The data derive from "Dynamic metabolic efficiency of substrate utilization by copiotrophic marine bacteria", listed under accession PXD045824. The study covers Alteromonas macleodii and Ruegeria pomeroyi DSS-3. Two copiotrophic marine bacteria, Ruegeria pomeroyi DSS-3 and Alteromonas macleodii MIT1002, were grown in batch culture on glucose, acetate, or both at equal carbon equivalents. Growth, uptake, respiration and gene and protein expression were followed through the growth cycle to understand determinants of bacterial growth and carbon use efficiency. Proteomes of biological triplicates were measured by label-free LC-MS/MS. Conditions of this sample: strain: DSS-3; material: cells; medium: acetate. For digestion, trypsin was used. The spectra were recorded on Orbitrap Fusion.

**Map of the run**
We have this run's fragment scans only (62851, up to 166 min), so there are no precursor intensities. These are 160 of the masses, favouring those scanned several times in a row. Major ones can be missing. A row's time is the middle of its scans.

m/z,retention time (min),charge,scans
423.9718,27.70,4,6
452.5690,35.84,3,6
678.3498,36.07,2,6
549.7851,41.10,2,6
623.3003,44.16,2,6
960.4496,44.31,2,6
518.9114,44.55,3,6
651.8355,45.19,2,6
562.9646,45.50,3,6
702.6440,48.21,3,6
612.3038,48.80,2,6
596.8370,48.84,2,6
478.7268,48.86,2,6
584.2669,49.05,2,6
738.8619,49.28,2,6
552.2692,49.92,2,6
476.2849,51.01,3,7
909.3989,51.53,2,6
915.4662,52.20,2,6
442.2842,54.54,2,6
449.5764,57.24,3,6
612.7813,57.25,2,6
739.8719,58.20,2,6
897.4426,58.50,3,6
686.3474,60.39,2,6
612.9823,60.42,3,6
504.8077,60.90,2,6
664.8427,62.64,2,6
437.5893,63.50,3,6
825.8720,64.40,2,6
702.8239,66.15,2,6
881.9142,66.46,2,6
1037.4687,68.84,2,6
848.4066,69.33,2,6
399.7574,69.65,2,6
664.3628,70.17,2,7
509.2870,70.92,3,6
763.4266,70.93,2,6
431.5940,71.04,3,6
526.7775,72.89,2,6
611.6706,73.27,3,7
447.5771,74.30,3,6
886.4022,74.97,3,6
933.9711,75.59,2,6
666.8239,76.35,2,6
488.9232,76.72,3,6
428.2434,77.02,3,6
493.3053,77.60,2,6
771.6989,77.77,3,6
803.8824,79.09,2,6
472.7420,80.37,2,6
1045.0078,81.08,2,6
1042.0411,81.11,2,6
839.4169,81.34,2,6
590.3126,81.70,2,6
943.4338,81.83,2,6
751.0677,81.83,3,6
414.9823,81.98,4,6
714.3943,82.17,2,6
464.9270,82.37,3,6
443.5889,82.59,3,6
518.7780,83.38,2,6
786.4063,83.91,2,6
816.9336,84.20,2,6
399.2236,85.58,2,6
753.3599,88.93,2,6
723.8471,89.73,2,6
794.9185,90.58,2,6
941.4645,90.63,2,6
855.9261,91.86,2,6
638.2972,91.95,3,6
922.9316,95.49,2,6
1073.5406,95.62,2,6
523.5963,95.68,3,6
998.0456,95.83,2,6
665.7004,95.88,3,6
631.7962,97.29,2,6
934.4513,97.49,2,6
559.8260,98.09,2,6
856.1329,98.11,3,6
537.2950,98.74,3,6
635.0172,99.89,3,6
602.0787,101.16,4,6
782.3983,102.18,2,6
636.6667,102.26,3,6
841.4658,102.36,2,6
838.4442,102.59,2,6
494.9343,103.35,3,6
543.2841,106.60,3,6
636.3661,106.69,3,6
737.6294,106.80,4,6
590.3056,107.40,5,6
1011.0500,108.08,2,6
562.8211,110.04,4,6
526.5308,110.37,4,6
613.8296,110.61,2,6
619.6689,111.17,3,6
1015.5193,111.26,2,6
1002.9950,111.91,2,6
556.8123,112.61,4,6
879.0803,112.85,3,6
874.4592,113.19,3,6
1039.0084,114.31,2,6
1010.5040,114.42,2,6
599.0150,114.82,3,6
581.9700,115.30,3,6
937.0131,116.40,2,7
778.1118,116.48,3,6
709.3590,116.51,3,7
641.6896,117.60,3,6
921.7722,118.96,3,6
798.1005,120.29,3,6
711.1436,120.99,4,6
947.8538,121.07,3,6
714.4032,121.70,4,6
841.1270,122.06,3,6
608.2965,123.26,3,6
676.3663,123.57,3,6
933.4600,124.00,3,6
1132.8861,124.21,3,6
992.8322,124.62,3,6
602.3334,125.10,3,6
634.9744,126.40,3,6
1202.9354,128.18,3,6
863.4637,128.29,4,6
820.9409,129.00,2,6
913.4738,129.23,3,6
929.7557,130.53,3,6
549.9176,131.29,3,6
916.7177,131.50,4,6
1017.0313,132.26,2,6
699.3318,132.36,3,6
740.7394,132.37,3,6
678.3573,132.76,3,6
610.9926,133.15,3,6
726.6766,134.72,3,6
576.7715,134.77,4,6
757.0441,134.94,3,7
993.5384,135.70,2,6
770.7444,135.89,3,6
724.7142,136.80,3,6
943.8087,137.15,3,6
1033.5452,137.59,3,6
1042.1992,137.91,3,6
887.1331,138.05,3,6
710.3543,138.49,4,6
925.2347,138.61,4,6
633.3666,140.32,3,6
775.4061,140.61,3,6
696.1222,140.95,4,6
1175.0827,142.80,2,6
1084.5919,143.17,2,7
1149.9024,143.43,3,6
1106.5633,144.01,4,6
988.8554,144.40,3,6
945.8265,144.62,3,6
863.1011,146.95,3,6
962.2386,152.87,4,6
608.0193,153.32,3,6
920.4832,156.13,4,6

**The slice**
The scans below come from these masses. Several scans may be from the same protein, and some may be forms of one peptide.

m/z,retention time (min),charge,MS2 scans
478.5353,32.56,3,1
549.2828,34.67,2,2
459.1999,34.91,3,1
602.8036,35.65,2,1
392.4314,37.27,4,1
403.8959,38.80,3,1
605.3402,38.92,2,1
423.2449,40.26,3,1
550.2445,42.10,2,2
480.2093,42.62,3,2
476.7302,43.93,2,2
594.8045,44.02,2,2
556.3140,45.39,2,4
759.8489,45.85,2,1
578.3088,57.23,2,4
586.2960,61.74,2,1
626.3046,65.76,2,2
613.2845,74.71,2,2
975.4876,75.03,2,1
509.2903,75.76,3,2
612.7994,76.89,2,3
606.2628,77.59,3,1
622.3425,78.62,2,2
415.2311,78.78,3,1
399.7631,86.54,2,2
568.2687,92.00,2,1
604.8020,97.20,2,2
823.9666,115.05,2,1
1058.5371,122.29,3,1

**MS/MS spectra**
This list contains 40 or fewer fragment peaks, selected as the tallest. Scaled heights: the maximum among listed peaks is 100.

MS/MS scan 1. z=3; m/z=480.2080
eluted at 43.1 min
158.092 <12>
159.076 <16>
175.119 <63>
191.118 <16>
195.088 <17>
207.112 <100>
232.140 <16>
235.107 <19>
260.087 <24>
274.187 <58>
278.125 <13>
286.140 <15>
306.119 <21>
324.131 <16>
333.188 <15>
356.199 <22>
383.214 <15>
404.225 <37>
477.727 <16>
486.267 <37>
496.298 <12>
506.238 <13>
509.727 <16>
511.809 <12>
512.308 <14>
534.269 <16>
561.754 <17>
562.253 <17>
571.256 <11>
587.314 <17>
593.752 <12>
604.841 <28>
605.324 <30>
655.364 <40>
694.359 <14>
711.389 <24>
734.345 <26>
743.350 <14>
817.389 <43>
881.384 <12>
Sequences that fit:
1. AYEGHM(ox)EAMEVR (99%)
Source protein: Methionine--tRNA ligase (metG, Q5LTL1)
Peak labels: y1-NH3 = 158.09, y1 = 175.12, a2 = 207.11, b2 = 235.11, y2 = 274.19, int EGH-H2O = 306.12, int EGH = 324.13, y8-CH4SO++ = 477.73, y8++ = 509.73, y4 = 534.27, y10-H2O++ = 593.75, y6 = 734.35, y7-CH4SO = 817.39, y7 = 881.38

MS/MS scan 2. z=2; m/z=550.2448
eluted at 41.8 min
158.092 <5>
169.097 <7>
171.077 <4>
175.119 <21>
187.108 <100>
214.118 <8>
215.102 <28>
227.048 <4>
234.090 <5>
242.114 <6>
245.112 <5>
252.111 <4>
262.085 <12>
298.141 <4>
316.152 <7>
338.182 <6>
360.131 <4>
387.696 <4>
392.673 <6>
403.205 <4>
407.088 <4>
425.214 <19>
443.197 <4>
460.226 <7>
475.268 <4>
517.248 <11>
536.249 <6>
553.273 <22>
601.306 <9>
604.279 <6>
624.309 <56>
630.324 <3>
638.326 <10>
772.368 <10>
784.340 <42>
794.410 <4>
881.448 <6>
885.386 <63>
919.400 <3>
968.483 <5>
Sequences that fit:
1. DVTC(cam)AQSYR (99%)
Source protein: Carbamoyl phosphate synthase small chain (carA, Q5LTN6)
Peak labels: y1-NH3 = 158.09, y1 = 175.12, a2 = 187.11, b2 = 215.10, int TC(cam)-CO = 234.09, int TC(cam) = 262.09, b3-H2O = 298.14, b3 = 316.15, y2 = 338.18, int C(cam)AQ = 360.13, y6++ = 392.67, y3 = 425.21, y7++ = 443.20, y4-NH3 = 536.25, y4 = 553.27, y5 = 624.31, y6 = 784.34, y7 = 885.39

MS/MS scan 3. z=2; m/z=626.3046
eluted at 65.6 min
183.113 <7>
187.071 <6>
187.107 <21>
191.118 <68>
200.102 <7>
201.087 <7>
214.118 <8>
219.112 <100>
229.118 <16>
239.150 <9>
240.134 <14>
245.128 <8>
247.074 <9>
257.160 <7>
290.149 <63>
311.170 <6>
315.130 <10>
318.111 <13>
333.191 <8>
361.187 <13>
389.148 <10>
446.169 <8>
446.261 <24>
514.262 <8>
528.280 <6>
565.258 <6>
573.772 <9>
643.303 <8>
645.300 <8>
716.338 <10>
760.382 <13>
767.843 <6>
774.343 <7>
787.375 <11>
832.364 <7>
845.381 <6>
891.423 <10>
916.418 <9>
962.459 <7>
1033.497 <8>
Sequences that fit:
1. FAAAMDAQKAEV (90%)
Source protein: Carbamoyl phosphate synthase small chain (carA, Q5LTN6)
Peak labels: int DA = 187.07, a2 = 191.12, int AQ = 200.10, int AE = 201.09, int AAA = 214.12, b2 = 219.11, y2-H2O = 229.12, int MD = 247.07, int QK = 257.16, b3 = 290.15, int DAQ = 315.13, int AMD = 318.11, a4 = 333.19, b4 = 361.19, int AAMD = 389.15, int MDAQ = 446.17, y4 = 446.26, y7 = 760.38, y8 = 891.42, y9 = 962.46, y10 = 1033.50

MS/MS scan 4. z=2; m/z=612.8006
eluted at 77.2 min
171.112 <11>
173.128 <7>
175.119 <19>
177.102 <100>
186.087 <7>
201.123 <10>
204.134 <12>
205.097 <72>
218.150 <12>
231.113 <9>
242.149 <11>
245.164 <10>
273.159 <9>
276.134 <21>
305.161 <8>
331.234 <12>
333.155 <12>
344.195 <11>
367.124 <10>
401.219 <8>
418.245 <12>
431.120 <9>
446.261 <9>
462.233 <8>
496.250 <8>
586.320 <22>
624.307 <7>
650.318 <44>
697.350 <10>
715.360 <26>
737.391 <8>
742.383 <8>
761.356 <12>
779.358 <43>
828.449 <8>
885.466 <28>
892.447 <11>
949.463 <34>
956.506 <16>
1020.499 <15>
Sequences that fit:
1. GFAGLEGM(ox)DLAK (99%)
Source protein: Carbamoyl phosphate synthase small chain (carA, Q5LTN6)
Peak labels: int GL = 171.11, a2 = 177.10, y2-NH3 = 201.12, b2 = 205.10, y2 = 218.15, int AGL = 242.15, b3 = 276.13, a4 = 305.16, y3 = 331.23, b4 = 333.16, y4 = 446.26, y6-CH4SO = 586.32, y6 = 650.32, y7-CH4SO = 715.36, y7-H2O = 761.36, y7 = 779.36, y8-CH4SO = 828.45, y9-CH4SO = 885.47, y8 = 892.45, y9 = 949.46, y10-CH4SO = 956.51, y10 = 1020.50

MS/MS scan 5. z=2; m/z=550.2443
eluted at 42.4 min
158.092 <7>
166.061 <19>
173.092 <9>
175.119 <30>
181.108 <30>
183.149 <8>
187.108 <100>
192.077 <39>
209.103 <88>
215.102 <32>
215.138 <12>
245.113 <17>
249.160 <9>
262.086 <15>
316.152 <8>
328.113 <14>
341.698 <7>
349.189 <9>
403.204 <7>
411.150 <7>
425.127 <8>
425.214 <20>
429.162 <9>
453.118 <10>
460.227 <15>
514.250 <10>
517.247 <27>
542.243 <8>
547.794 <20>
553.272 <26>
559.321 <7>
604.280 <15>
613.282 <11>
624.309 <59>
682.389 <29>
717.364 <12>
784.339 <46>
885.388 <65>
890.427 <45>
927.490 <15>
The same precursor as scan 2. The peaks in common include that scan's b2, b3, y1, y3, y4, y5, y6 and y7.
Sequences that fit:
1. DVTC(cam)AQSYR (99%)
Source protein: Carbamoyl phosphate synthase small chain (carA, Q5LTN6)
Peak labels: y1-NH3 = 158.09, y1 = 175.12, a2 = 187.11, b2 = 215.10, int TC(cam) = 262.09, b3 = 316.15, y3 = 425.21, y4 = 553.27, y5 = 624.31, y6 = 784.34, y7 = 885.39

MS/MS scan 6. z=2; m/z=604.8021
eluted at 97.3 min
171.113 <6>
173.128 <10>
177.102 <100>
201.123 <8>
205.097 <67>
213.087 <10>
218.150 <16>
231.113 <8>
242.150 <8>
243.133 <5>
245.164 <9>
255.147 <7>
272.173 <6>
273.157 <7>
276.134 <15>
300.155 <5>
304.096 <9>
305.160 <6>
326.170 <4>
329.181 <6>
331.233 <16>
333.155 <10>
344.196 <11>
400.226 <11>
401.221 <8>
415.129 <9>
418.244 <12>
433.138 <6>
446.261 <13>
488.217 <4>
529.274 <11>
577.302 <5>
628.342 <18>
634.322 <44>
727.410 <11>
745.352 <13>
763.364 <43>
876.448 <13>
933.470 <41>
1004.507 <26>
Against scan 4, the neutral mass is about 16.00 Da lighter. Recurring here: scan 4's b2, b3, b4, y2, y3 and y4. Moved by the same mass: scan 4's y6 to 634.32, y7 to 763.36, y8 to 876.45, y9 to 933.47, y10 to 1004.51.
Sequences that fit:
1. GFAGLEGMDLAK (99%)
Source protein: Carbamoyl phosphate synthase small chain (carA, Q5LTN6)
Peak labels: int GL = 171.11, a2 = 177.10, y2-NH3 = 201.12, b2 = 205.10, y2 = 218.15, int AGL = 242.15, int LE = 243.13, b3 = 276.13, int GLE = 300.16, int GMD = 304.10, a4 = 305.16, y3 = 331.23, b4 = 333.16, int EGMD = 433.14, y4 = 446.26, y5 = 577.30, y6 = 634.32, y7-H2O = 745.35, y7 = 763.36, y8 = 876.45, y9 = 933.47, y10 = 1004.51
Apparently also in the isolation window: SIQALGVSPDIVVEQPR (3+), giving y2 = 272.17, b3 = 329.18, y4 = 529.27, y5 = 628.34, y6 = 727.41

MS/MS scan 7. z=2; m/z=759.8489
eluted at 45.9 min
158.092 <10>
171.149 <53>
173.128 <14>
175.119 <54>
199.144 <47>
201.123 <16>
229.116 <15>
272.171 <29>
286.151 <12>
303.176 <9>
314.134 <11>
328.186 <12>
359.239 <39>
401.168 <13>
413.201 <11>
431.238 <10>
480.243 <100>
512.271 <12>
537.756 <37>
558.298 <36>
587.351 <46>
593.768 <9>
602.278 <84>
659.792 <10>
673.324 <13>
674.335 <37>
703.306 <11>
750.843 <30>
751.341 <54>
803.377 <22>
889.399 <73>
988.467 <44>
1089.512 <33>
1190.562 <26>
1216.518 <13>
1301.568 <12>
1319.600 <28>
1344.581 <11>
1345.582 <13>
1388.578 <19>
Sequences that fit:
1. ISDEDREGWQQR (99%)
Source protein: Methionine--tRNA ligase (metG, Q5LTL1)
Peak labels: y1-NH3 = 158.09, a2 = 173.13, y1 = 175.12, b2 = 201.12, y2-NH3 = 286.15, y2 = 303.18, y3 = 431.24, y7++ = 480.24, y8++ = 537.76, y9-NH3++ = 593.77, y9++ = 602.28, y10++ = 659.79, y5 = 674.34, y11++ = 703.31, precursor-H2O++ = 750.84, precursor-NH3++ = 751.34, y6 = 803.38, b10 = 1216.52, b11 = 1344.58, b11 13C = 1345.58, y11-NH3 = 1388.58
Apparently also in the isolation window: VVETTVESDSAQPR (2+), giving b2 = 199.14, y2 = 272.17, b3 = 328.19, y5 = 558.30, y6 = 673.32, y8 = 889.40, y9 = 988.47, y10 = 1089.51, y11 = 1190.56, y12 = 1319.60

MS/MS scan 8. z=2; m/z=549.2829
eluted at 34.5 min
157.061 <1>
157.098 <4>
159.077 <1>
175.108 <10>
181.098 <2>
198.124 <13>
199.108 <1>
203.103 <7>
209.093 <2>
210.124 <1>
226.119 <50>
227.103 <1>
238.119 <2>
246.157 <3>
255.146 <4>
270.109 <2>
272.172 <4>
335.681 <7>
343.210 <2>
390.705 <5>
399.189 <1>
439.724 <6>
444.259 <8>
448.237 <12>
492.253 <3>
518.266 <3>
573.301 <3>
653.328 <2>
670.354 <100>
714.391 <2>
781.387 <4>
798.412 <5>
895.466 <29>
Sequences that fit:
1. TTPQPETAPR (99%)
Source protein: Probable branched-chain-amino-acid aminotransferase (SPOA0291, Q5LKT8)
Peak labels: a2 = 175.11, int TP-H2O = 181.10, int PQ-CO = 198.12, int TP = 199.11, b2 = 203.10, int PE-H2O = 209.09, int PQ = 226.12, int PE = 227.10, y2-NH3 = 255.15, y2 = 272.17, y6++ = 335.68, y3 = 343.21, y7-H2O++ = 390.71, int PETA = 399.19, y8-NH3++ = 439.72, y4 = 444.26, y8++ = 448.24, y5 = 573.30, y6-NH3 = 653.33, y6 = 670.35, y7-NH3 = 781.39, y7 = 798.41, y8 = 895.47

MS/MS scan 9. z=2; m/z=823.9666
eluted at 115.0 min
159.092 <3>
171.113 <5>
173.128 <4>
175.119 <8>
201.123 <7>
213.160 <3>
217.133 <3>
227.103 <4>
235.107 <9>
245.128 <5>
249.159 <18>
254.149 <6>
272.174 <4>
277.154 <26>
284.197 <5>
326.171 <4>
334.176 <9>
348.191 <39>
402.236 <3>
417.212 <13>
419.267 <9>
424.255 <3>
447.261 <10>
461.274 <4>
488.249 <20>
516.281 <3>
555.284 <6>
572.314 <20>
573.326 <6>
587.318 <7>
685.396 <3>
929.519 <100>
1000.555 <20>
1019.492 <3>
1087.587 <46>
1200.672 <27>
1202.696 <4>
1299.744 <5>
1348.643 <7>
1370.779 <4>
Sequences that fit:
1. LYAVLSAPFIPAASAR (99%)
Source protein: Methionine--tRNA ligase (metG, Q5LTL1)
Peak labels: int AV = 171.11, int LS-CO = 173.13, y1 = 175.12, int LS = 201.12, int VL = 213.16, int PF-CO = 217.13, int YA = 235.11, int PF = 245.13, a2 = 249.16, b2 = 277.15, int AVL = 284.20, int YAV = 334.18, b3 = 348.19, a4 = 419.27, b4 = 447.26, y6-NH3 = 555.28, y6 = 572.31, y7 = 685.40, y9 = 929.52, y10 = 1000.56, y11 = 1087.59, y12 = 1200.67, y13 = 1299.74, y14 = 1370.78

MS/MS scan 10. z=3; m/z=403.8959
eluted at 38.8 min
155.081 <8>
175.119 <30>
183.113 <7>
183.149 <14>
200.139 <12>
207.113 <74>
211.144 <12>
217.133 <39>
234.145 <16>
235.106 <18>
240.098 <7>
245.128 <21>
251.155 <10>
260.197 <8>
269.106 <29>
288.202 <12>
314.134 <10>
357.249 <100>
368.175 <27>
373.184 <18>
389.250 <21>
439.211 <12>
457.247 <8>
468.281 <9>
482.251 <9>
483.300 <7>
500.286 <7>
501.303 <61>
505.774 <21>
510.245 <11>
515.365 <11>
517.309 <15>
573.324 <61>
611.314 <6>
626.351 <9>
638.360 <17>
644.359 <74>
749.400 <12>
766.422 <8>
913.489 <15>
Sequences that fit:
1. AKPFQHPGLSK (99%)
Source protein: Probable branched-chain-amino-acid aminotransferase (SPOA0291, Q5LKT8)
Peak labels: b2-NH3 = 183.11, b2 = 200.14, y2 = 234.15, y5++ = 251.16, int PFQ = 373.18, y8++ = 457.25, y5 = 501.30, y9++ = 505.77, int PFQH = 510.25, y6 = 638.36, y7-NH3 = 749.40, y7 = 766.42, y8 = 913.49

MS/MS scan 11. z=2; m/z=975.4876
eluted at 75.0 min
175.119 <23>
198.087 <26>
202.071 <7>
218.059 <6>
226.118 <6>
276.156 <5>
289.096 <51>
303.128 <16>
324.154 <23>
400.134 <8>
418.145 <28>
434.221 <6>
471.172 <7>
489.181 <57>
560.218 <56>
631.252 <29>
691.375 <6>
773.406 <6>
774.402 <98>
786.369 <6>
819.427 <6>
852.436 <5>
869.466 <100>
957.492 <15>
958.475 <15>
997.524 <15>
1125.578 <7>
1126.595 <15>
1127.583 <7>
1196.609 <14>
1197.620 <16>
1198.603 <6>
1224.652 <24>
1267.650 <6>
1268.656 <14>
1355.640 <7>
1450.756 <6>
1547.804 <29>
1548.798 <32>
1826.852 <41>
Sequences that fit: unassigned

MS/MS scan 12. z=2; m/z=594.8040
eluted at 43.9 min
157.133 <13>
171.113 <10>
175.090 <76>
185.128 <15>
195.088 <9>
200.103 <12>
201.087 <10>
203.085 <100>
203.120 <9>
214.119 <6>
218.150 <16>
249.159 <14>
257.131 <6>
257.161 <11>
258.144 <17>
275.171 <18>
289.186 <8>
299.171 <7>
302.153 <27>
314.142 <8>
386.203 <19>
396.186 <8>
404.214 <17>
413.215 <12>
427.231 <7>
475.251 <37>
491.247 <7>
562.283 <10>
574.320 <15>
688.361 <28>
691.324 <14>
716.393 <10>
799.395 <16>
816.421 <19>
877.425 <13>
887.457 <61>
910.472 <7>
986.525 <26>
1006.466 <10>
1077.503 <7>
Sequences that fit:
1. AMVAQNVAEQK (99%)
Source protein: Probable branched-chain-amino-acid aminotransferase (SPOA0291, Q5LKT8)
Peak labels: int VA = 171.11, a2 = 175.09, int AQ = 200.10, int AE = 201.09, b2 = 203.09, int NV = 214.12, y2-H2O = 257.16, y2-NH3 = 258.14, y2 = 275.17, int VAQ = 299.17, b3 = 302.15, y3-H2O = 386.20, y3 = 404.21, int VAQN = 413.22, y4 = 475.25, y5 = 574.32, y6 = 688.36, y7-NH3 = 799.40, y7 = 816.42, y8 = 887.46, y9 = 986.53
Apparently also in the isolation window: LAESVEASADAK (2+), giving b2 = 185.13, y2 = 218.15, y5 = 491.25, y6 = 562.28, y7 = 691.32, y9 = 877.43, y10 = 1006.47, y11 = 1077.50

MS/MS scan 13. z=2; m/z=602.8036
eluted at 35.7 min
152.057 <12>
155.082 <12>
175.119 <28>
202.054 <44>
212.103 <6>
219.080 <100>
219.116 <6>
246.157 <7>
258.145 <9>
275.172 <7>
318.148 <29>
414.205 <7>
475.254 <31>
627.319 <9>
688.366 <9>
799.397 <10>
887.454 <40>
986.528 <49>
Relative to scan 12, this peptide measures about 16.00 Da heavier. Recurring here: scan 12's y2, y4, y6, y8 and y9. Moved by the same mass: that scan's b2 to 219.08, b3 to 318.15.
Sequences that fit:
1. AM(ox)VAQNVAEQK (99%)
Source protein: Probable branched-chain-amino-acid aminotransferase (SPOA0291, Q5LKT8)
Peak labels: b2-CH4SO = 155.08, b2 = 219.08, y2-NH3 = 258.15, y2 = 275.17, b3 = 318.15, y4 = 475.25, y6 = 688.37, y7-NH3 = 799.40, y8 = 887.45, y9 = 986.53

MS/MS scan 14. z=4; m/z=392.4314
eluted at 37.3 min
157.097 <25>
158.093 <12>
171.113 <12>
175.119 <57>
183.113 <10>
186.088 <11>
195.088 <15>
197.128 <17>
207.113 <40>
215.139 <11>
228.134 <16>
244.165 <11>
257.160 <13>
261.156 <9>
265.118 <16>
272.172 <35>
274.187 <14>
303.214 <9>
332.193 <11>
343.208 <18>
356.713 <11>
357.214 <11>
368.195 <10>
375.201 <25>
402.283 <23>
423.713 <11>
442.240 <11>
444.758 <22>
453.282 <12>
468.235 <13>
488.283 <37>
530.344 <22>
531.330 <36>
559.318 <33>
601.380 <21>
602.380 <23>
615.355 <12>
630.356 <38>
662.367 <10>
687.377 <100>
Sequences that fit:
1. AYEGHMEAM(ox)EVRK (45%)
2. AYEGHM(ox)EAMEVRK (40%)
The doubt is over which residue is modified.
Source protein: Methionine--tRNA ligase (metG, Q5LTL1)
Peak labels (first sequence): a2 = 207.11, y4-H2O++ = 257.16, y2 = 303.21, y6++ = 375.20, y3 = 402.28, y4 = 531.33

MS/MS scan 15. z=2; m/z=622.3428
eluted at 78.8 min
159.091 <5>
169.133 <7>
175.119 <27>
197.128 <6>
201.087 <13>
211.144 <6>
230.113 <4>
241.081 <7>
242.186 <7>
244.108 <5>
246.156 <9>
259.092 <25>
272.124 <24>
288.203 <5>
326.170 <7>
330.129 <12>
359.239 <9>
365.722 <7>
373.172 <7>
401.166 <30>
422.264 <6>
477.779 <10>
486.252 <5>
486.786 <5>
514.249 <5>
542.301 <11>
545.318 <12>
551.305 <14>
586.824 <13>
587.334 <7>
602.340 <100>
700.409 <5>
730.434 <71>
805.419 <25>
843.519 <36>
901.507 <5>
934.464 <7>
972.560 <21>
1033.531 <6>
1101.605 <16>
Sequences that fit:
1. AAEELKGWLAR (99%)
Source protein: Carbamoyl phosphate synthase small chain (carA, Q5LTN6)
Peak labels: Imm-W = 159.09, y1 = 175.12, int AE = 201.09, int EE-H2O = 241.08, int LK = 242.19, int GW = 244.11, y2 = 246.16, int EE = 259.09, b3 = 272.12, int AEE = 330.13, y3 = 359.24, y6++ = 365.72, a4 = 373.17, b4 = 401.17, y7++ = 422.26, y8-H2O++ = 477.78, a5 = 486.25, y8++ = 486.79, b5 = 514.25, y9-H2O++ = 542.30, y4 = 545.32, y9++ = 551.31, y10++ = 586.82, y5 = 602.34, y6 = 730.43, y7 = 843.52, y8 = 972.56, y9 = 1101.61

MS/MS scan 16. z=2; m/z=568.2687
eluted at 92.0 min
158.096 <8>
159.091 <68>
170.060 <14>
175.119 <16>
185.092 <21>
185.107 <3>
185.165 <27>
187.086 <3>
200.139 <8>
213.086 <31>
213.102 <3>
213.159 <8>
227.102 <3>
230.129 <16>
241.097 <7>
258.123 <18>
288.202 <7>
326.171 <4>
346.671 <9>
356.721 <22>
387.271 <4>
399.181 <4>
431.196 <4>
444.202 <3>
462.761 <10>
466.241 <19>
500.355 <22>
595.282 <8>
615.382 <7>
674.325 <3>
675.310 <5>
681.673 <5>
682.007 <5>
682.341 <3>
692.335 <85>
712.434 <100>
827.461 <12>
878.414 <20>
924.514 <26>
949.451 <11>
Sequences that fit:
1. WAWPEGYAR (99%)
Source protein: Carbamoyl phosphate synthase small chain (carA, Q5LTN6)
Peak labels: Imm-W = 159.09, y1 = 175.12, int PE = 227.10, a2 = 230.13, b2 = 258.12, y6++ = 346.67, y7-NH3++ = 431.20, b3 = 444.20, y4 = 466.24, y5 = 595.28, y6-H2O = 674.33, y6-NH3 = 675.31, y6 = 692.34, y7 = 878.41, y8 = 949.45
Apparently also in the isolation window: VLPDPDLVIR (2+), giving b2 = 213.16, y2 = 288.20, y3 = 387.27, y4 = 500.36, y5 = 615.38, y6 = 712.43, y7 = 827.46, y8 = 924.51

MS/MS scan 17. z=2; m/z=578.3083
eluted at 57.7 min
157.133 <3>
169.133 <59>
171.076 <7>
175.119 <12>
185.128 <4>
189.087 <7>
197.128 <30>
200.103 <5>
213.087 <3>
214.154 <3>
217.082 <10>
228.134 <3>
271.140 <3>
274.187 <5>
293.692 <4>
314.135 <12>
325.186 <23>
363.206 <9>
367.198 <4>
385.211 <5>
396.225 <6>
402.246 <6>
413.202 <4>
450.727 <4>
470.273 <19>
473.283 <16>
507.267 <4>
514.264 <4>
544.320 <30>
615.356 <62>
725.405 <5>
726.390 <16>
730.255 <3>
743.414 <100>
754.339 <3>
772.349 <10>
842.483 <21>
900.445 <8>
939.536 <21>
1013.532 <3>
Sequences that fit:
1. TDPVQAAAQVR (99%)
Source protein: Methionine--tRNA ligase (metG, Q5LTL1)
Peak labels: int PV-CO = 169.13, y1 = 175.12, a2 = 189.09, int PV = 197.13, int QA = 200.10, int DP = 213.09, b2 = 217.08, int VQ = 228.13, int QAA = 271.14, y2 = 274.19, b3 = 314.14, int PVQ = 325.19, a4 = 385.21, int PVQA = 396.23, y3 = 402.25, b4 = 413.20, y9++ = 470.27, y4 = 473.28, y5 = 544.32, y6 = 615.36, y7-NH3 = 726.39, y7 = 743.41, y8 = 842.48, y9 = 939.54

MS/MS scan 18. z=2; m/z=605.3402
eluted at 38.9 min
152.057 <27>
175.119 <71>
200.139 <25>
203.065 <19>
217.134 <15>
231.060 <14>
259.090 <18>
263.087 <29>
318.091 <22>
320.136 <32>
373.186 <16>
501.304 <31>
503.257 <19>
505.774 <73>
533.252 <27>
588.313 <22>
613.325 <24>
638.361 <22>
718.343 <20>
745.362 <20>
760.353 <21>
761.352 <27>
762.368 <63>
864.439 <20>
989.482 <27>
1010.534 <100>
The same neutral mass as scan 10, in a different charge state and at about the same time. Recurring here: scan 10's b2, y5, y6 and y9++.
Sequences that fit:
1. AKPFQHPGLSK (90%)
Source protein: Probable branched-chain-amino-acid aminotransferase (SPOA0291, Q5LKT8)
Peak labels: b2 = 200.14, int PFQ = 373.19, y5 = 501.30, y9++ = 505.77, y6 = 638.36, y9 = 1010.53

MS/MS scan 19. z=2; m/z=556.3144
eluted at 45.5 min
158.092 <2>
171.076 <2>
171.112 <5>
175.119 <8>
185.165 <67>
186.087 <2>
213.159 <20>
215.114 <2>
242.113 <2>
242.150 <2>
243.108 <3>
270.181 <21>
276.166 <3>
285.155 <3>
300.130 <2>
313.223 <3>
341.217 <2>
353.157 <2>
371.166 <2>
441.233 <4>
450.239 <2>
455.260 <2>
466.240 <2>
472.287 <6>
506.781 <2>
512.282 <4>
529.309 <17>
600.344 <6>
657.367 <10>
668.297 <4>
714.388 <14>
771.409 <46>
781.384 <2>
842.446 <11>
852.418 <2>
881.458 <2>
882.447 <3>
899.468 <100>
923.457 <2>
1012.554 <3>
Sequences that fit:
1. VIGAGGGAGPVTR (99%)
Source protein: Probable branched-chain-amino-acid aminotransferase (SPOA0291, Q5LKT8)
Peak labels: y1-NH3 = 158.09, int IG = 171.11, y1 = 175.12, a2 = 185.17, int GAG = 186.09, b2 = 213.16, int IGA = 242.15, int GAGG = 243.11, b3 = 270.18, y2 = 276.17, a4 = 313.22, b4 = 341.22, y11-H2O++ = 441.23, y11++ = 450.24, b6 = 455.26, y4 = 472.29, y12++ = 506.78, b7 = 512.28, y5 = 529.31, y6 = 600.34, y7 = 657.37, y8 = 714.39, y9 = 771.41, y10 = 842.45, y11-H2O = 881.46, y11-NH3 = 882.45, y11 = 899.47, y12 = 1012.55
Apparently also in the isolation window: STAAISDYQR (2+), giving y3 = 466.24, y5 = 668.30, y6 = 781.38, y7 = 852.42, y8 = 923.46

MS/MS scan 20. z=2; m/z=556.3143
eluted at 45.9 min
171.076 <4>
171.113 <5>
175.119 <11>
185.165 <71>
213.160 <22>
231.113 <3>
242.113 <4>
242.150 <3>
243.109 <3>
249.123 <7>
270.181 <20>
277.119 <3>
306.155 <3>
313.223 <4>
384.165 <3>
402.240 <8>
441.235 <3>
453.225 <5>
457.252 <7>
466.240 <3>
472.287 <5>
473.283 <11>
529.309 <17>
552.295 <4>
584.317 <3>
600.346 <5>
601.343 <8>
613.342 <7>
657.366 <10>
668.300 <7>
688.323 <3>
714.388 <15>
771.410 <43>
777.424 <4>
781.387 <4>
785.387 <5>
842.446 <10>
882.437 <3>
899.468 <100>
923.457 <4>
The same precursor as scan 19 and at about the same time. The peaks in common include scan 19's y4, y5, y6, y7, y8, y9, y10 and y11.
Sequences that fit:
1. VIGAGGGAGPVTR (99%)
Source protein: Probable branched-chain-amino-acid aminotransferase (SPOA0291, Q5LKT8)
Peak labels: int IG = 171.11, y1 = 175.12, a2 = 185.17, b2 = 213.16, int IGA = 242.15, int GAGG = 243.11, b3 = 270.18, y11-H2O++ = 441.24, y4 = 472.29, y5 = 529.31, y6 = 600.35, y7 = 657.37, y8 = 714.39, y9 = 771.41, y10 = 842.45, y11-NH3 = 882.44, y11 = 899.47

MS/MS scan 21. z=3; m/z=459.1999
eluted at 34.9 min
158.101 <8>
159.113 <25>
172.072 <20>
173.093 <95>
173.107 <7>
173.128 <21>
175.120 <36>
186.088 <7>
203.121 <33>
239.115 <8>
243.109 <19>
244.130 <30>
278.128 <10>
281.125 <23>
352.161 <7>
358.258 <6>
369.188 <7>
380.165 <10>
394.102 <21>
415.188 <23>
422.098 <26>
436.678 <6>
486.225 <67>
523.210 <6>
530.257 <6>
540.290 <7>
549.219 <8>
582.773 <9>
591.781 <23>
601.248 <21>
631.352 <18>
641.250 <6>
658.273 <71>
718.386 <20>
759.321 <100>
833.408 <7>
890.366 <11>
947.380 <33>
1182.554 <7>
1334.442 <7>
Sequences that fit:
1. TAAANGMTGDAHCR (99%)
Source protein: Probable branched-chain-amino-acid aminotransferase (SPOA0291, Q5LKT8)
Peak labels: int NG = 172.07, b2 = 173.09, y1 = 175.12, int AN = 186.09, int ANG = 243.11, b3 = 244.13, y2 = 278.13, y7++ = 380.17, y3 = 415.19, y8-H2O++ = 436.68, b6 = 486.23, y5 = 601.25, y6-NH3 = 641.25, y6 = 658.27, y7 = 759.32, b10 = 890.37, y9 = 947.38

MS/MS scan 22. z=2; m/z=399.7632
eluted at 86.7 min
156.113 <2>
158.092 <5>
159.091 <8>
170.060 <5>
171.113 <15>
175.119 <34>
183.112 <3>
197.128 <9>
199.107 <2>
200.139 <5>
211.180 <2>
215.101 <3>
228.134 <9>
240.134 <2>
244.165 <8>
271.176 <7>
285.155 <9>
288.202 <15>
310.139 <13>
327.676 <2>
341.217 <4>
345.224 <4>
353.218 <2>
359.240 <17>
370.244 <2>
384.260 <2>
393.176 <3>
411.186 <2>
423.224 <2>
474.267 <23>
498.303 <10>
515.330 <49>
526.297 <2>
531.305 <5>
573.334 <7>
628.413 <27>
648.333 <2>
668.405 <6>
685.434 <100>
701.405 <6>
Sequences that fit:
1. LGLNLIR (99%)
Source protein: Methionine--tRNA ligase (metG, Q5LTL1)
Peak labels: y1-NH3 = 158.09, b2 = 171.11, y1 = 175.12, int LN-CO = 200.14, int LN = 228.13, y2-NH3 = 271.18, int GLN = 285.16, y2 = 288.20, int LNL = 341.22, y3-NH3 = 384.26, y4-NH3 = 498.30, y4 = 515.33, y5 = 628.41, y6-NH3 = 668.41, y6 = 685.43

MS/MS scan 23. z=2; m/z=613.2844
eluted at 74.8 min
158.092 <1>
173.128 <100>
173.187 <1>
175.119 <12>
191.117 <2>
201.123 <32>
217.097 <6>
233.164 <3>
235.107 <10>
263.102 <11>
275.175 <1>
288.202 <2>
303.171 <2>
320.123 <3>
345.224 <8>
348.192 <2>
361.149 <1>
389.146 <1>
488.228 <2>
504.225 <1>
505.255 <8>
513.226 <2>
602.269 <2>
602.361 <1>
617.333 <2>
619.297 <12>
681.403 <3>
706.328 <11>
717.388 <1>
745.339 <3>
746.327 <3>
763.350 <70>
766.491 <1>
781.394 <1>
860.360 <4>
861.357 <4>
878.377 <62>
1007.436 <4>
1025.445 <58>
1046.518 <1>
Sequences that fit:
1. SLFDGSNC(cam)GIR (99%)
Source protein: Carbamoyl phosphate synthase small chain (carA, Q5LTN6)
Peak labels: y1-NH3 = 158.09, a2 = 173.13, y1 = 175.12, b2 = 201.12, int FD-CO = 235.11, int FD = 263.10, y2 = 288.20, int FDG = 320.12, y3 = 345.22, b3 = 348.19, y4-NH3 = 488.23, y9-H2O++ = 504.23, y4 = 505.26, y9++ = 513.23, y5-NH3 = 602.27, y5 = 619.30, y6 = 706.33, y7-H2O = 745.34, y7-NH3 = 746.33, y7 = 763.35, y8-H2O = 860.36, y8-NH3 = 861.36, y8 = 878.38, y9-H2O = 1007.44, y9 = 1025.45

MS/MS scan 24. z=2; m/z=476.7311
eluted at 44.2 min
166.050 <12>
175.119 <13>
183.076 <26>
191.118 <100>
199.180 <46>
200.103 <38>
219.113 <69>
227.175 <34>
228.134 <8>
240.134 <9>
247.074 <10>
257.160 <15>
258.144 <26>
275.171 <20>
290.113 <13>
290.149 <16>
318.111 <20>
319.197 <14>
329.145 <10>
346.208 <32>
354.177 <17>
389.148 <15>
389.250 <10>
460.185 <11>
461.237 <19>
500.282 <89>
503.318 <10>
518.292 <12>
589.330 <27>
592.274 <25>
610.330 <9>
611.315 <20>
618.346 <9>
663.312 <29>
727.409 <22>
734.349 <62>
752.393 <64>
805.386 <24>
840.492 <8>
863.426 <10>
Compared with scan 3, the neutral mass is about 299.15 Da lighter. The peaks in common include scan 3's b2 and b3. Shifted by that mass: scan 3's y7 to 461.24 (y4 here), y8 to 592.27 (y5 here), y9 to 663.31 (y6 here), y10 to 734.35 (y7 here).
Sequences that fit:
1. FAAAMDAQK (99%)
Source protein: Carbamoyl phosphate synthase small chain (carA, Q5LTN6)
Peak labels: a2 = 191.12, b2 = 219.11, int MD = 247.07, y2-H2O = 257.16, y2-NH3 = 258.14, y2 = 275.17, b3 = 290.15, int AMD = 318.11, y3 = 346.21, int AAMD = 389.15, y4 = 461.24, y5 = 592.27, y6 = 663.31, y7 = 734.35, y8 = 805.39
Apparently also in the isolation window: AQYAETIR (2+), giving y1 = 175.12, b2 = 200.10, y3 = 389.25, y4 = 518.29, y5 = 589.33, y6 = 752.39

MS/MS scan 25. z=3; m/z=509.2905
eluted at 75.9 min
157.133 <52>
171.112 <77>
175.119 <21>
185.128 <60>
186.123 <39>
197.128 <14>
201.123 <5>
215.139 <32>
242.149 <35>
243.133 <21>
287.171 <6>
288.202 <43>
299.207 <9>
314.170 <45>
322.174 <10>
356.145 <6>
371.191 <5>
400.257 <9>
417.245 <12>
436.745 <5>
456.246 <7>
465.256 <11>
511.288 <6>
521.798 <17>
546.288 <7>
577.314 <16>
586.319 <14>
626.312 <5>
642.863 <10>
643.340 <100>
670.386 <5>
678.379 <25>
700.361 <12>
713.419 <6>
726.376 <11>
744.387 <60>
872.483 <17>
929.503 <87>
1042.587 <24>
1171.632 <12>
Sequences that fit:
1. AVALEIGKTPEEIR (99%)
Source protein: Probable branched-chain-amino-acid aminotransferase (SPOA0291, Q5LKT8)
Peak labels: int AL-CO = 157.13, b2 = 171.11, y1 = 175.12, int AL = 185.13, int GK = 186.12, int LE-CO = 215.14, b3 = 242.15, int LE = 243.13, int GKT = 287.17, y2 = 288.20, int IGK = 299.21, int ALE = 314.17, y5++ = 322.17, int PEE = 356.15, int IGKT = 400.26, y3 = 417.25, y7++ = 436.75, y8-H2O++ = 456.25, y8++ = 465.26, y9++ = 521.80, y4 = 546.29, y10-H2O++ = 577.31, y10++ = 586.32, y5-NH3 = 626.31, y11++ = 642.86, y5 = 643.34, y12++ = 678.38, y6-H2O = 726.38, y6 = 744.39, y7 = 872.48, y8 = 929.50, y9 = 1042.59, y10 = 1171.63

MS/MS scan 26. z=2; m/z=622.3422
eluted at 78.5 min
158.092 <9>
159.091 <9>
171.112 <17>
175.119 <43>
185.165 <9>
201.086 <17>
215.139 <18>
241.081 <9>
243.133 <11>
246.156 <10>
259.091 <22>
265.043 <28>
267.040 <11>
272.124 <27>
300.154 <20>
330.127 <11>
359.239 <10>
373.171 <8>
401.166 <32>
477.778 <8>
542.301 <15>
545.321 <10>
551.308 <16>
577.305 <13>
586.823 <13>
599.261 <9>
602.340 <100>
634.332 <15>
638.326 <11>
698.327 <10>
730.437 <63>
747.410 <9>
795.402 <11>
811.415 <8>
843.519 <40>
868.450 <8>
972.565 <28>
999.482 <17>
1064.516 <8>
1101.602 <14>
The same precursor as scan 15 and at about the same time. Shared peaks include that scan's y4, y5, y6, y7, y8, y9, y9++ and y10++.
Sequences that fit:
1. AAEELKGWLAR (99%)
Source protein: Carbamoyl phosphate synthase small chain (carA, Q5LTN6)
Peak labels: y1-NH3 = 158.09, Imm-W = 159.09, y1 = 175.12, int AE = 201.09, int EL-CO = 215.14, int EE-H2O = 241.08, int EL = 243.13, y2 = 246.16, int EE = 259.09, b3 = 272.12, int AEE = 330.13, y3 = 359.24, a4 = 373.17, b4 = 401.17, y8-H2O++ = 477.78, y9-H2O++ = 542.30, y4 = 545.32, y9++ = 551.31, y10++ = 586.82, y5 = 602.34, y6 = 730.44, y7 = 843.52, y8 = 972.57, y9 = 1101.60

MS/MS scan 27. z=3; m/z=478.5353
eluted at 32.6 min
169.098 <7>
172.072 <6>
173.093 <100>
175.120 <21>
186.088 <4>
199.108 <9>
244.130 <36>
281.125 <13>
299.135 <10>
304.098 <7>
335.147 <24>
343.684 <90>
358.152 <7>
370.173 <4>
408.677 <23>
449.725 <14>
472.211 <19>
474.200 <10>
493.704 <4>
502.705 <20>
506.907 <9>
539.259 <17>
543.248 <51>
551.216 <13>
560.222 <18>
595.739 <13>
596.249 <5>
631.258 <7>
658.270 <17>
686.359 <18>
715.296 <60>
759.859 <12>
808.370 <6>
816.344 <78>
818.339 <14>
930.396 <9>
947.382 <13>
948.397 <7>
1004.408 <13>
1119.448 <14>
Relative to scan 21, this peptide measures about 58.01 Da heavier. Shared peaks include scan 21's b2, b3 and y1.
Sequences that fit:
1. TAAAN(deam)GMTGDAHC(cam)R (99%)
Source protein: Probable branched-chain-amino-acid aminotransferase (SPOA0291, Q5LKT8)
Peak labels: b2 = 173.09, y1 = 175.12, b3 = 244.13, int N(deam)GM = 304.10, y2 = 335.15, y6++ = 358.15, y7++ = 408.68, y3 = 472.21, y8++ = 474.20, y9-H2O++ = 493.70, y9++ = 502.71, y4 = 543.25, y10-H2O++ = 551.22, y10++ = 560.22, y11++ = 595.74, y12++ = 631.26, y5 = 658.27, y6 = 715.30, y7 = 816.34, y8 = 947.38, y9 = 1004.41

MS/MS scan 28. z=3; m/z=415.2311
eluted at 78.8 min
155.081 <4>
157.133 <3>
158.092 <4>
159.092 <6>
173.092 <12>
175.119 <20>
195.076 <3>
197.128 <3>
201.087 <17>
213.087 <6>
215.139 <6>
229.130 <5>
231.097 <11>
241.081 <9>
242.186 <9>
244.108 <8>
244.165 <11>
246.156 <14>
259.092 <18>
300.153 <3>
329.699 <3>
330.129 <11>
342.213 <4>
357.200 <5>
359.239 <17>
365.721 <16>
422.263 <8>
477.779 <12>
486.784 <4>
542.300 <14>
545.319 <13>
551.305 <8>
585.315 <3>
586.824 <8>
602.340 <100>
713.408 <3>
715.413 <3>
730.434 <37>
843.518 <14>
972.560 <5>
The same neutral mass as scan 15, in a different charge state and at about the same time. The peaks in common include scan 15's y6, y6++, y7, y7++, y8, y8++, y9++ and y10++.
Sequences that fit:
1. AAEELKGWLAR (99%)
Source protein: Carbamoyl phosphate synthase small chain (carA, Q5LTN6)
Peak labels: y1-NH3 = 158.09, Imm-W = 159.09, int AE-CO = 173.09, y1 = 175.12, int AE = 201.09, y2-NH3 = 229.13, int EE-CO = 231.10, int EE-H2O = 241.08, int LK = 242.19, int GW = 244.11, y2 = 246.16, int EE = 259.09, int AEE = 330.13, y3-NH3 = 342.21, y3 = 359.24, y6++ = 365.72, y7++ = 422.26, y8-H2O++ = 477.78, y8++ = 486.78, y9-H2O++ = 542.30, y4 = 545.32, y9++ = 551.31, y5-NH3 = 585.32, y10++ = 586.82, y5 = 602.34, y6-NH3 = 713.41, y6 = 730.43, y7 = 843.52, y8 = 972.56

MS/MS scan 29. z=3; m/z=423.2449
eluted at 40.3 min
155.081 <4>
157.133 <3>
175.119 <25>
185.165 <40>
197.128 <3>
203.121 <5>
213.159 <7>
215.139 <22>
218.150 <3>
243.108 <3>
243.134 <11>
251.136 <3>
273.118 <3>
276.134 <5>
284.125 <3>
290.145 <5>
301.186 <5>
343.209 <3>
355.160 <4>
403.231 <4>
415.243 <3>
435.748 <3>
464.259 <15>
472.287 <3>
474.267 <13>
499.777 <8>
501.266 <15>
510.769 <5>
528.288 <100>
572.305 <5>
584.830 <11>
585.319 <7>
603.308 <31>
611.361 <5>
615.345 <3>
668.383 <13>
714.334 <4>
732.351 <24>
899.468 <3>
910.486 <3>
Relative to scan 19, the neutral mass is about 156.10 Da heavier. Shared peaks include scan 19's b2 and y1. Moved by the same mass, divided by the ion's charge: scan 19's y11++ to 528.29 (y12++ here), y12++ to 584.83 (y13++ here).
Sequences that fit:
1. VIGAGGGAGPVTRR (99%)
Source protein: Probable branched-chain-amino-acid aminotransferase (SPOA0291, Q5LKT8)
Peak labels: int GP = 155.08, y1 = 175.12, a2 = 185.17, int PV = 197.13, b2 = 213.16, int GAGG = 243.11, y6++ = 343.21, y3-NH3 = 415.24, y9++ = 435.75, y10++ = 464.26, y11++ = 499.78, y12++ = 528.29, y13++ = 584.83, y5-NH3 = 611.36, y6-NH3 = 668.38, y10-NH3 = 910.49
Apparently also in the isolation window: IEEAIDR (2+), giving b2 = 243.13, y2 = 290.15, y3 = 403.23, y4 = 474.27, y5 = 603.31, y6 = 732.35

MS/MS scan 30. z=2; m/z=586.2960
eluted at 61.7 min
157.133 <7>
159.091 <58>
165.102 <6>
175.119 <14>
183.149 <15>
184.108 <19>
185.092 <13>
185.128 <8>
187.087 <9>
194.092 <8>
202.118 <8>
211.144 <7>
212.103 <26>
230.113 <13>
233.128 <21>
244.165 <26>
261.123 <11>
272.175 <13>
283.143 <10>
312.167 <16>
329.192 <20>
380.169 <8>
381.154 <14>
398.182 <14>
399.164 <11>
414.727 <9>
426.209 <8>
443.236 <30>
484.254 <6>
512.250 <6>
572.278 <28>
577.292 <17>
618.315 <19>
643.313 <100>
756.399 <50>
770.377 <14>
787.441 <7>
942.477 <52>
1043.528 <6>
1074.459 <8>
Sequences that fit:
1. QTWIAENPGR (99%)
Source protein: DUF985 domain-containing protein (SPO2479, Q5LQL0)
Peak labels: int IA-CO = 157.13, Imm-W = 159.09, y1 = 175.12, int IA = 185.13, a2 = 202.12, b2-H2O = 212.10, b2 = 230.11, y3-NH3 = 312.17, y3 = 329.19, b3-H2O = 398.18, b3-NH3 = 399.16, y4-NH3 = 426.21, y4 = 443.24, b4-NH3 = 512.25, y5 = 572.28, precursor-H2O++ = 577.29, y6 = 643.31, y7 = 756.40, y8 = 942.48, y9 = 1043.53

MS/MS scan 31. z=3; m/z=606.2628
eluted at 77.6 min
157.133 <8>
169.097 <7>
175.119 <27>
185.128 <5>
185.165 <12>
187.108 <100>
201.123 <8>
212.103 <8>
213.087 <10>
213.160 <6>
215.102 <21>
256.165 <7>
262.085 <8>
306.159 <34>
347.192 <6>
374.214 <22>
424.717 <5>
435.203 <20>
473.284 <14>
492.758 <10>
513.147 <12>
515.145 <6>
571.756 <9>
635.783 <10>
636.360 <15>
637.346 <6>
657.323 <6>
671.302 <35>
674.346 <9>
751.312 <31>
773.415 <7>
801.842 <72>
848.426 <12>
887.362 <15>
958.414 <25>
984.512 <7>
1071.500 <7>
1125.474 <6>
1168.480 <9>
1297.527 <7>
Against scan 2, the neutral mass is about 717.29 Da heavier. Recurring here: that scan's b2 and y1. Moved by the same mass, divided by the ion's charge: that scan's y6++ to 751.31 (y11++ here), y7++ to 801.84 (y12++ here).
Sequences that fit:
1. DVTC(cam)AQSYRWDEMR (99%)
Source protein: Carbamoyl phosphate synthase small chain (carA, Q5LTN6)
Peak labels: y1 = 175.12, a2 = 187.11, int VT = 201.12, b2 = 215.10, int TC(cam) = 262.09, y2 = 306.16, y3 = 435.20, y8++ = 571.76, y9++ = 635.78, y10++ = 671.30, y11++ = 751.31, y12++ = 801.84, y8-NH3 = 1125.47

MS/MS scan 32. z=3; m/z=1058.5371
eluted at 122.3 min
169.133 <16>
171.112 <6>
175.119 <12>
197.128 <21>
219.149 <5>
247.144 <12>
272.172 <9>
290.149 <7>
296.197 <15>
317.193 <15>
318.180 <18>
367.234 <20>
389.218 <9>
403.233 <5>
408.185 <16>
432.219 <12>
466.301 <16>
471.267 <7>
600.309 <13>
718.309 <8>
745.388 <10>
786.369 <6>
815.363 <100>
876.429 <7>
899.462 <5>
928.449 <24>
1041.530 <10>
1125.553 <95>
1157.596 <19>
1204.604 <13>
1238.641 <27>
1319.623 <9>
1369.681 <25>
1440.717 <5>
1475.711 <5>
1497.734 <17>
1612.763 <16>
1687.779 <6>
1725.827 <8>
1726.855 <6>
Sequences that fit: not identified
Part of the spectrum fits: VFAALDGAMLPEIADEAGAPR (2+), giving y1 = 175.12, b2 = 247.14, y2 = 272.17, b3 = 318.18, b4 = 389.22, y5 = 471.27, y6 = 600.31, b8 = 745.39, y8 = 786.37, b9 = 876.43, y9 = 899.46, y11 = 1125.55, y12 = 1238.64, y13 = 1369.68, y14 = 1440.72, y15 = 1497.73, y16 = 1612.76

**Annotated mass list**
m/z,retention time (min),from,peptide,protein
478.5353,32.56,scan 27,TAAAN(deam)GMTGDAHC(cam)R,Probable branched-chain-amino-acid aminotransferase (Q5LKT8)
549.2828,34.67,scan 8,TTPQPETAPR,Probable branched-chain-amino-acid aminotransferase (Q5LKT8)
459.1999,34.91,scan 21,TAAANGMTGDAHCR,Probable branched-chain-amino-acid aminotransferase (Q5LKT8)
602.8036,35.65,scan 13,AM(ox)VAQNVAEQK,Probable branched-chain-amino-acid aminotransferase (Q5LKT8)
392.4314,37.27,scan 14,AYEGHMEAM(ox)EVRK (site uncertain),metG
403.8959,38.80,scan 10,AKPFQHPGLSK,Probable branched-chain-amino-acid aminotransferase (Q5LKT8)
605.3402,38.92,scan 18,AKPFQHPGLSK,Probable branched-chain-amino-acid aminotransferase (Q5LKT8)
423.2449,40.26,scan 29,VIGAGGGAGPVTRR,Probable branched-chain-amino-acid aminotransferase (Q5LKT8)
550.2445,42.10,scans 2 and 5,DVTC(cam)AQSYR,carA
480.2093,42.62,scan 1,AYEGHM(ox)EAMEVR,metG
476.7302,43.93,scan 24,FAAAMDAQK,carA
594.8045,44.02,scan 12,AMVAQNVAEQK,Probable branched-chain-amino-acid aminotransferase (Q5LKT8)
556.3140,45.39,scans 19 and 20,VIGAGGGAGPVTR,Probable branched-chain-amino-acid aminotransferase (Q5LKT8)
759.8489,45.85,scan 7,ISDEDREGWQQR,metG
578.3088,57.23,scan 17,TDPVQAAAQVR,metG
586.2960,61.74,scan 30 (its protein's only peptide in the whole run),QTWIAENPGR,DUF985 domain-containing protein (Q5LQL0) (rests on one peptide)
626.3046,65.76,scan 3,FAAAMDAQKAEV,carA
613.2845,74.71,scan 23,SLFDGSNC(cam)GIR,carA
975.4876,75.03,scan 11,unlabelled,-
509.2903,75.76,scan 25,AVALEIGKTPEEIR,Probable branched-chain-amino-acid aminotransferase (Q5LKT8)
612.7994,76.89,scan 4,GFAGLEGM(ox)DLAK,carA
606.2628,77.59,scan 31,DVTC(cam)AQSYRWDEMR,carA
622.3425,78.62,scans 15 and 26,AAEELKGWLAR,carA
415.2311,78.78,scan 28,AAEELKGWLAR,carA
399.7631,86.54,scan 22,LGLNLIR,metG
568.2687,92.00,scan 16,WAWPEGYAR,carA
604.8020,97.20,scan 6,GFAGLEGMDLAK,carA
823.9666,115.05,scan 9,LYAVLSAPFIPAASAR,metG
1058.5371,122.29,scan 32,unlabelled,-

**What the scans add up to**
- Scans 1, 7, 9, 14, 17 and 22: 6 peptides of Methionine--tRNA ligase (metG, Q5LTL1). These scans cover residues 444-456, 483-516 and 555-566 of its 572 residues.
- Scans 2, 3, 4, 5, 6, 15, 16, 23, 24, 26, 28 and 31: 8 peptides of Carbamoyl phosphate synthase small chain (carA, Q5LTN6). These scans cover residues 100-110, 157-191, 338-348 and 377-388 of its 388 residues.
- Scans 8, 10, 12, 13, 18, 19, 20, 21, 25, 27 and 29: 7 peptides of Probable branched-chain-amino-acid aminotransferase (SPOA0291, Q5LKT8). These scans cover residues 2-11, 81-94, 100-113, 122-132, 285-298 and 305-315 of its 319 residues.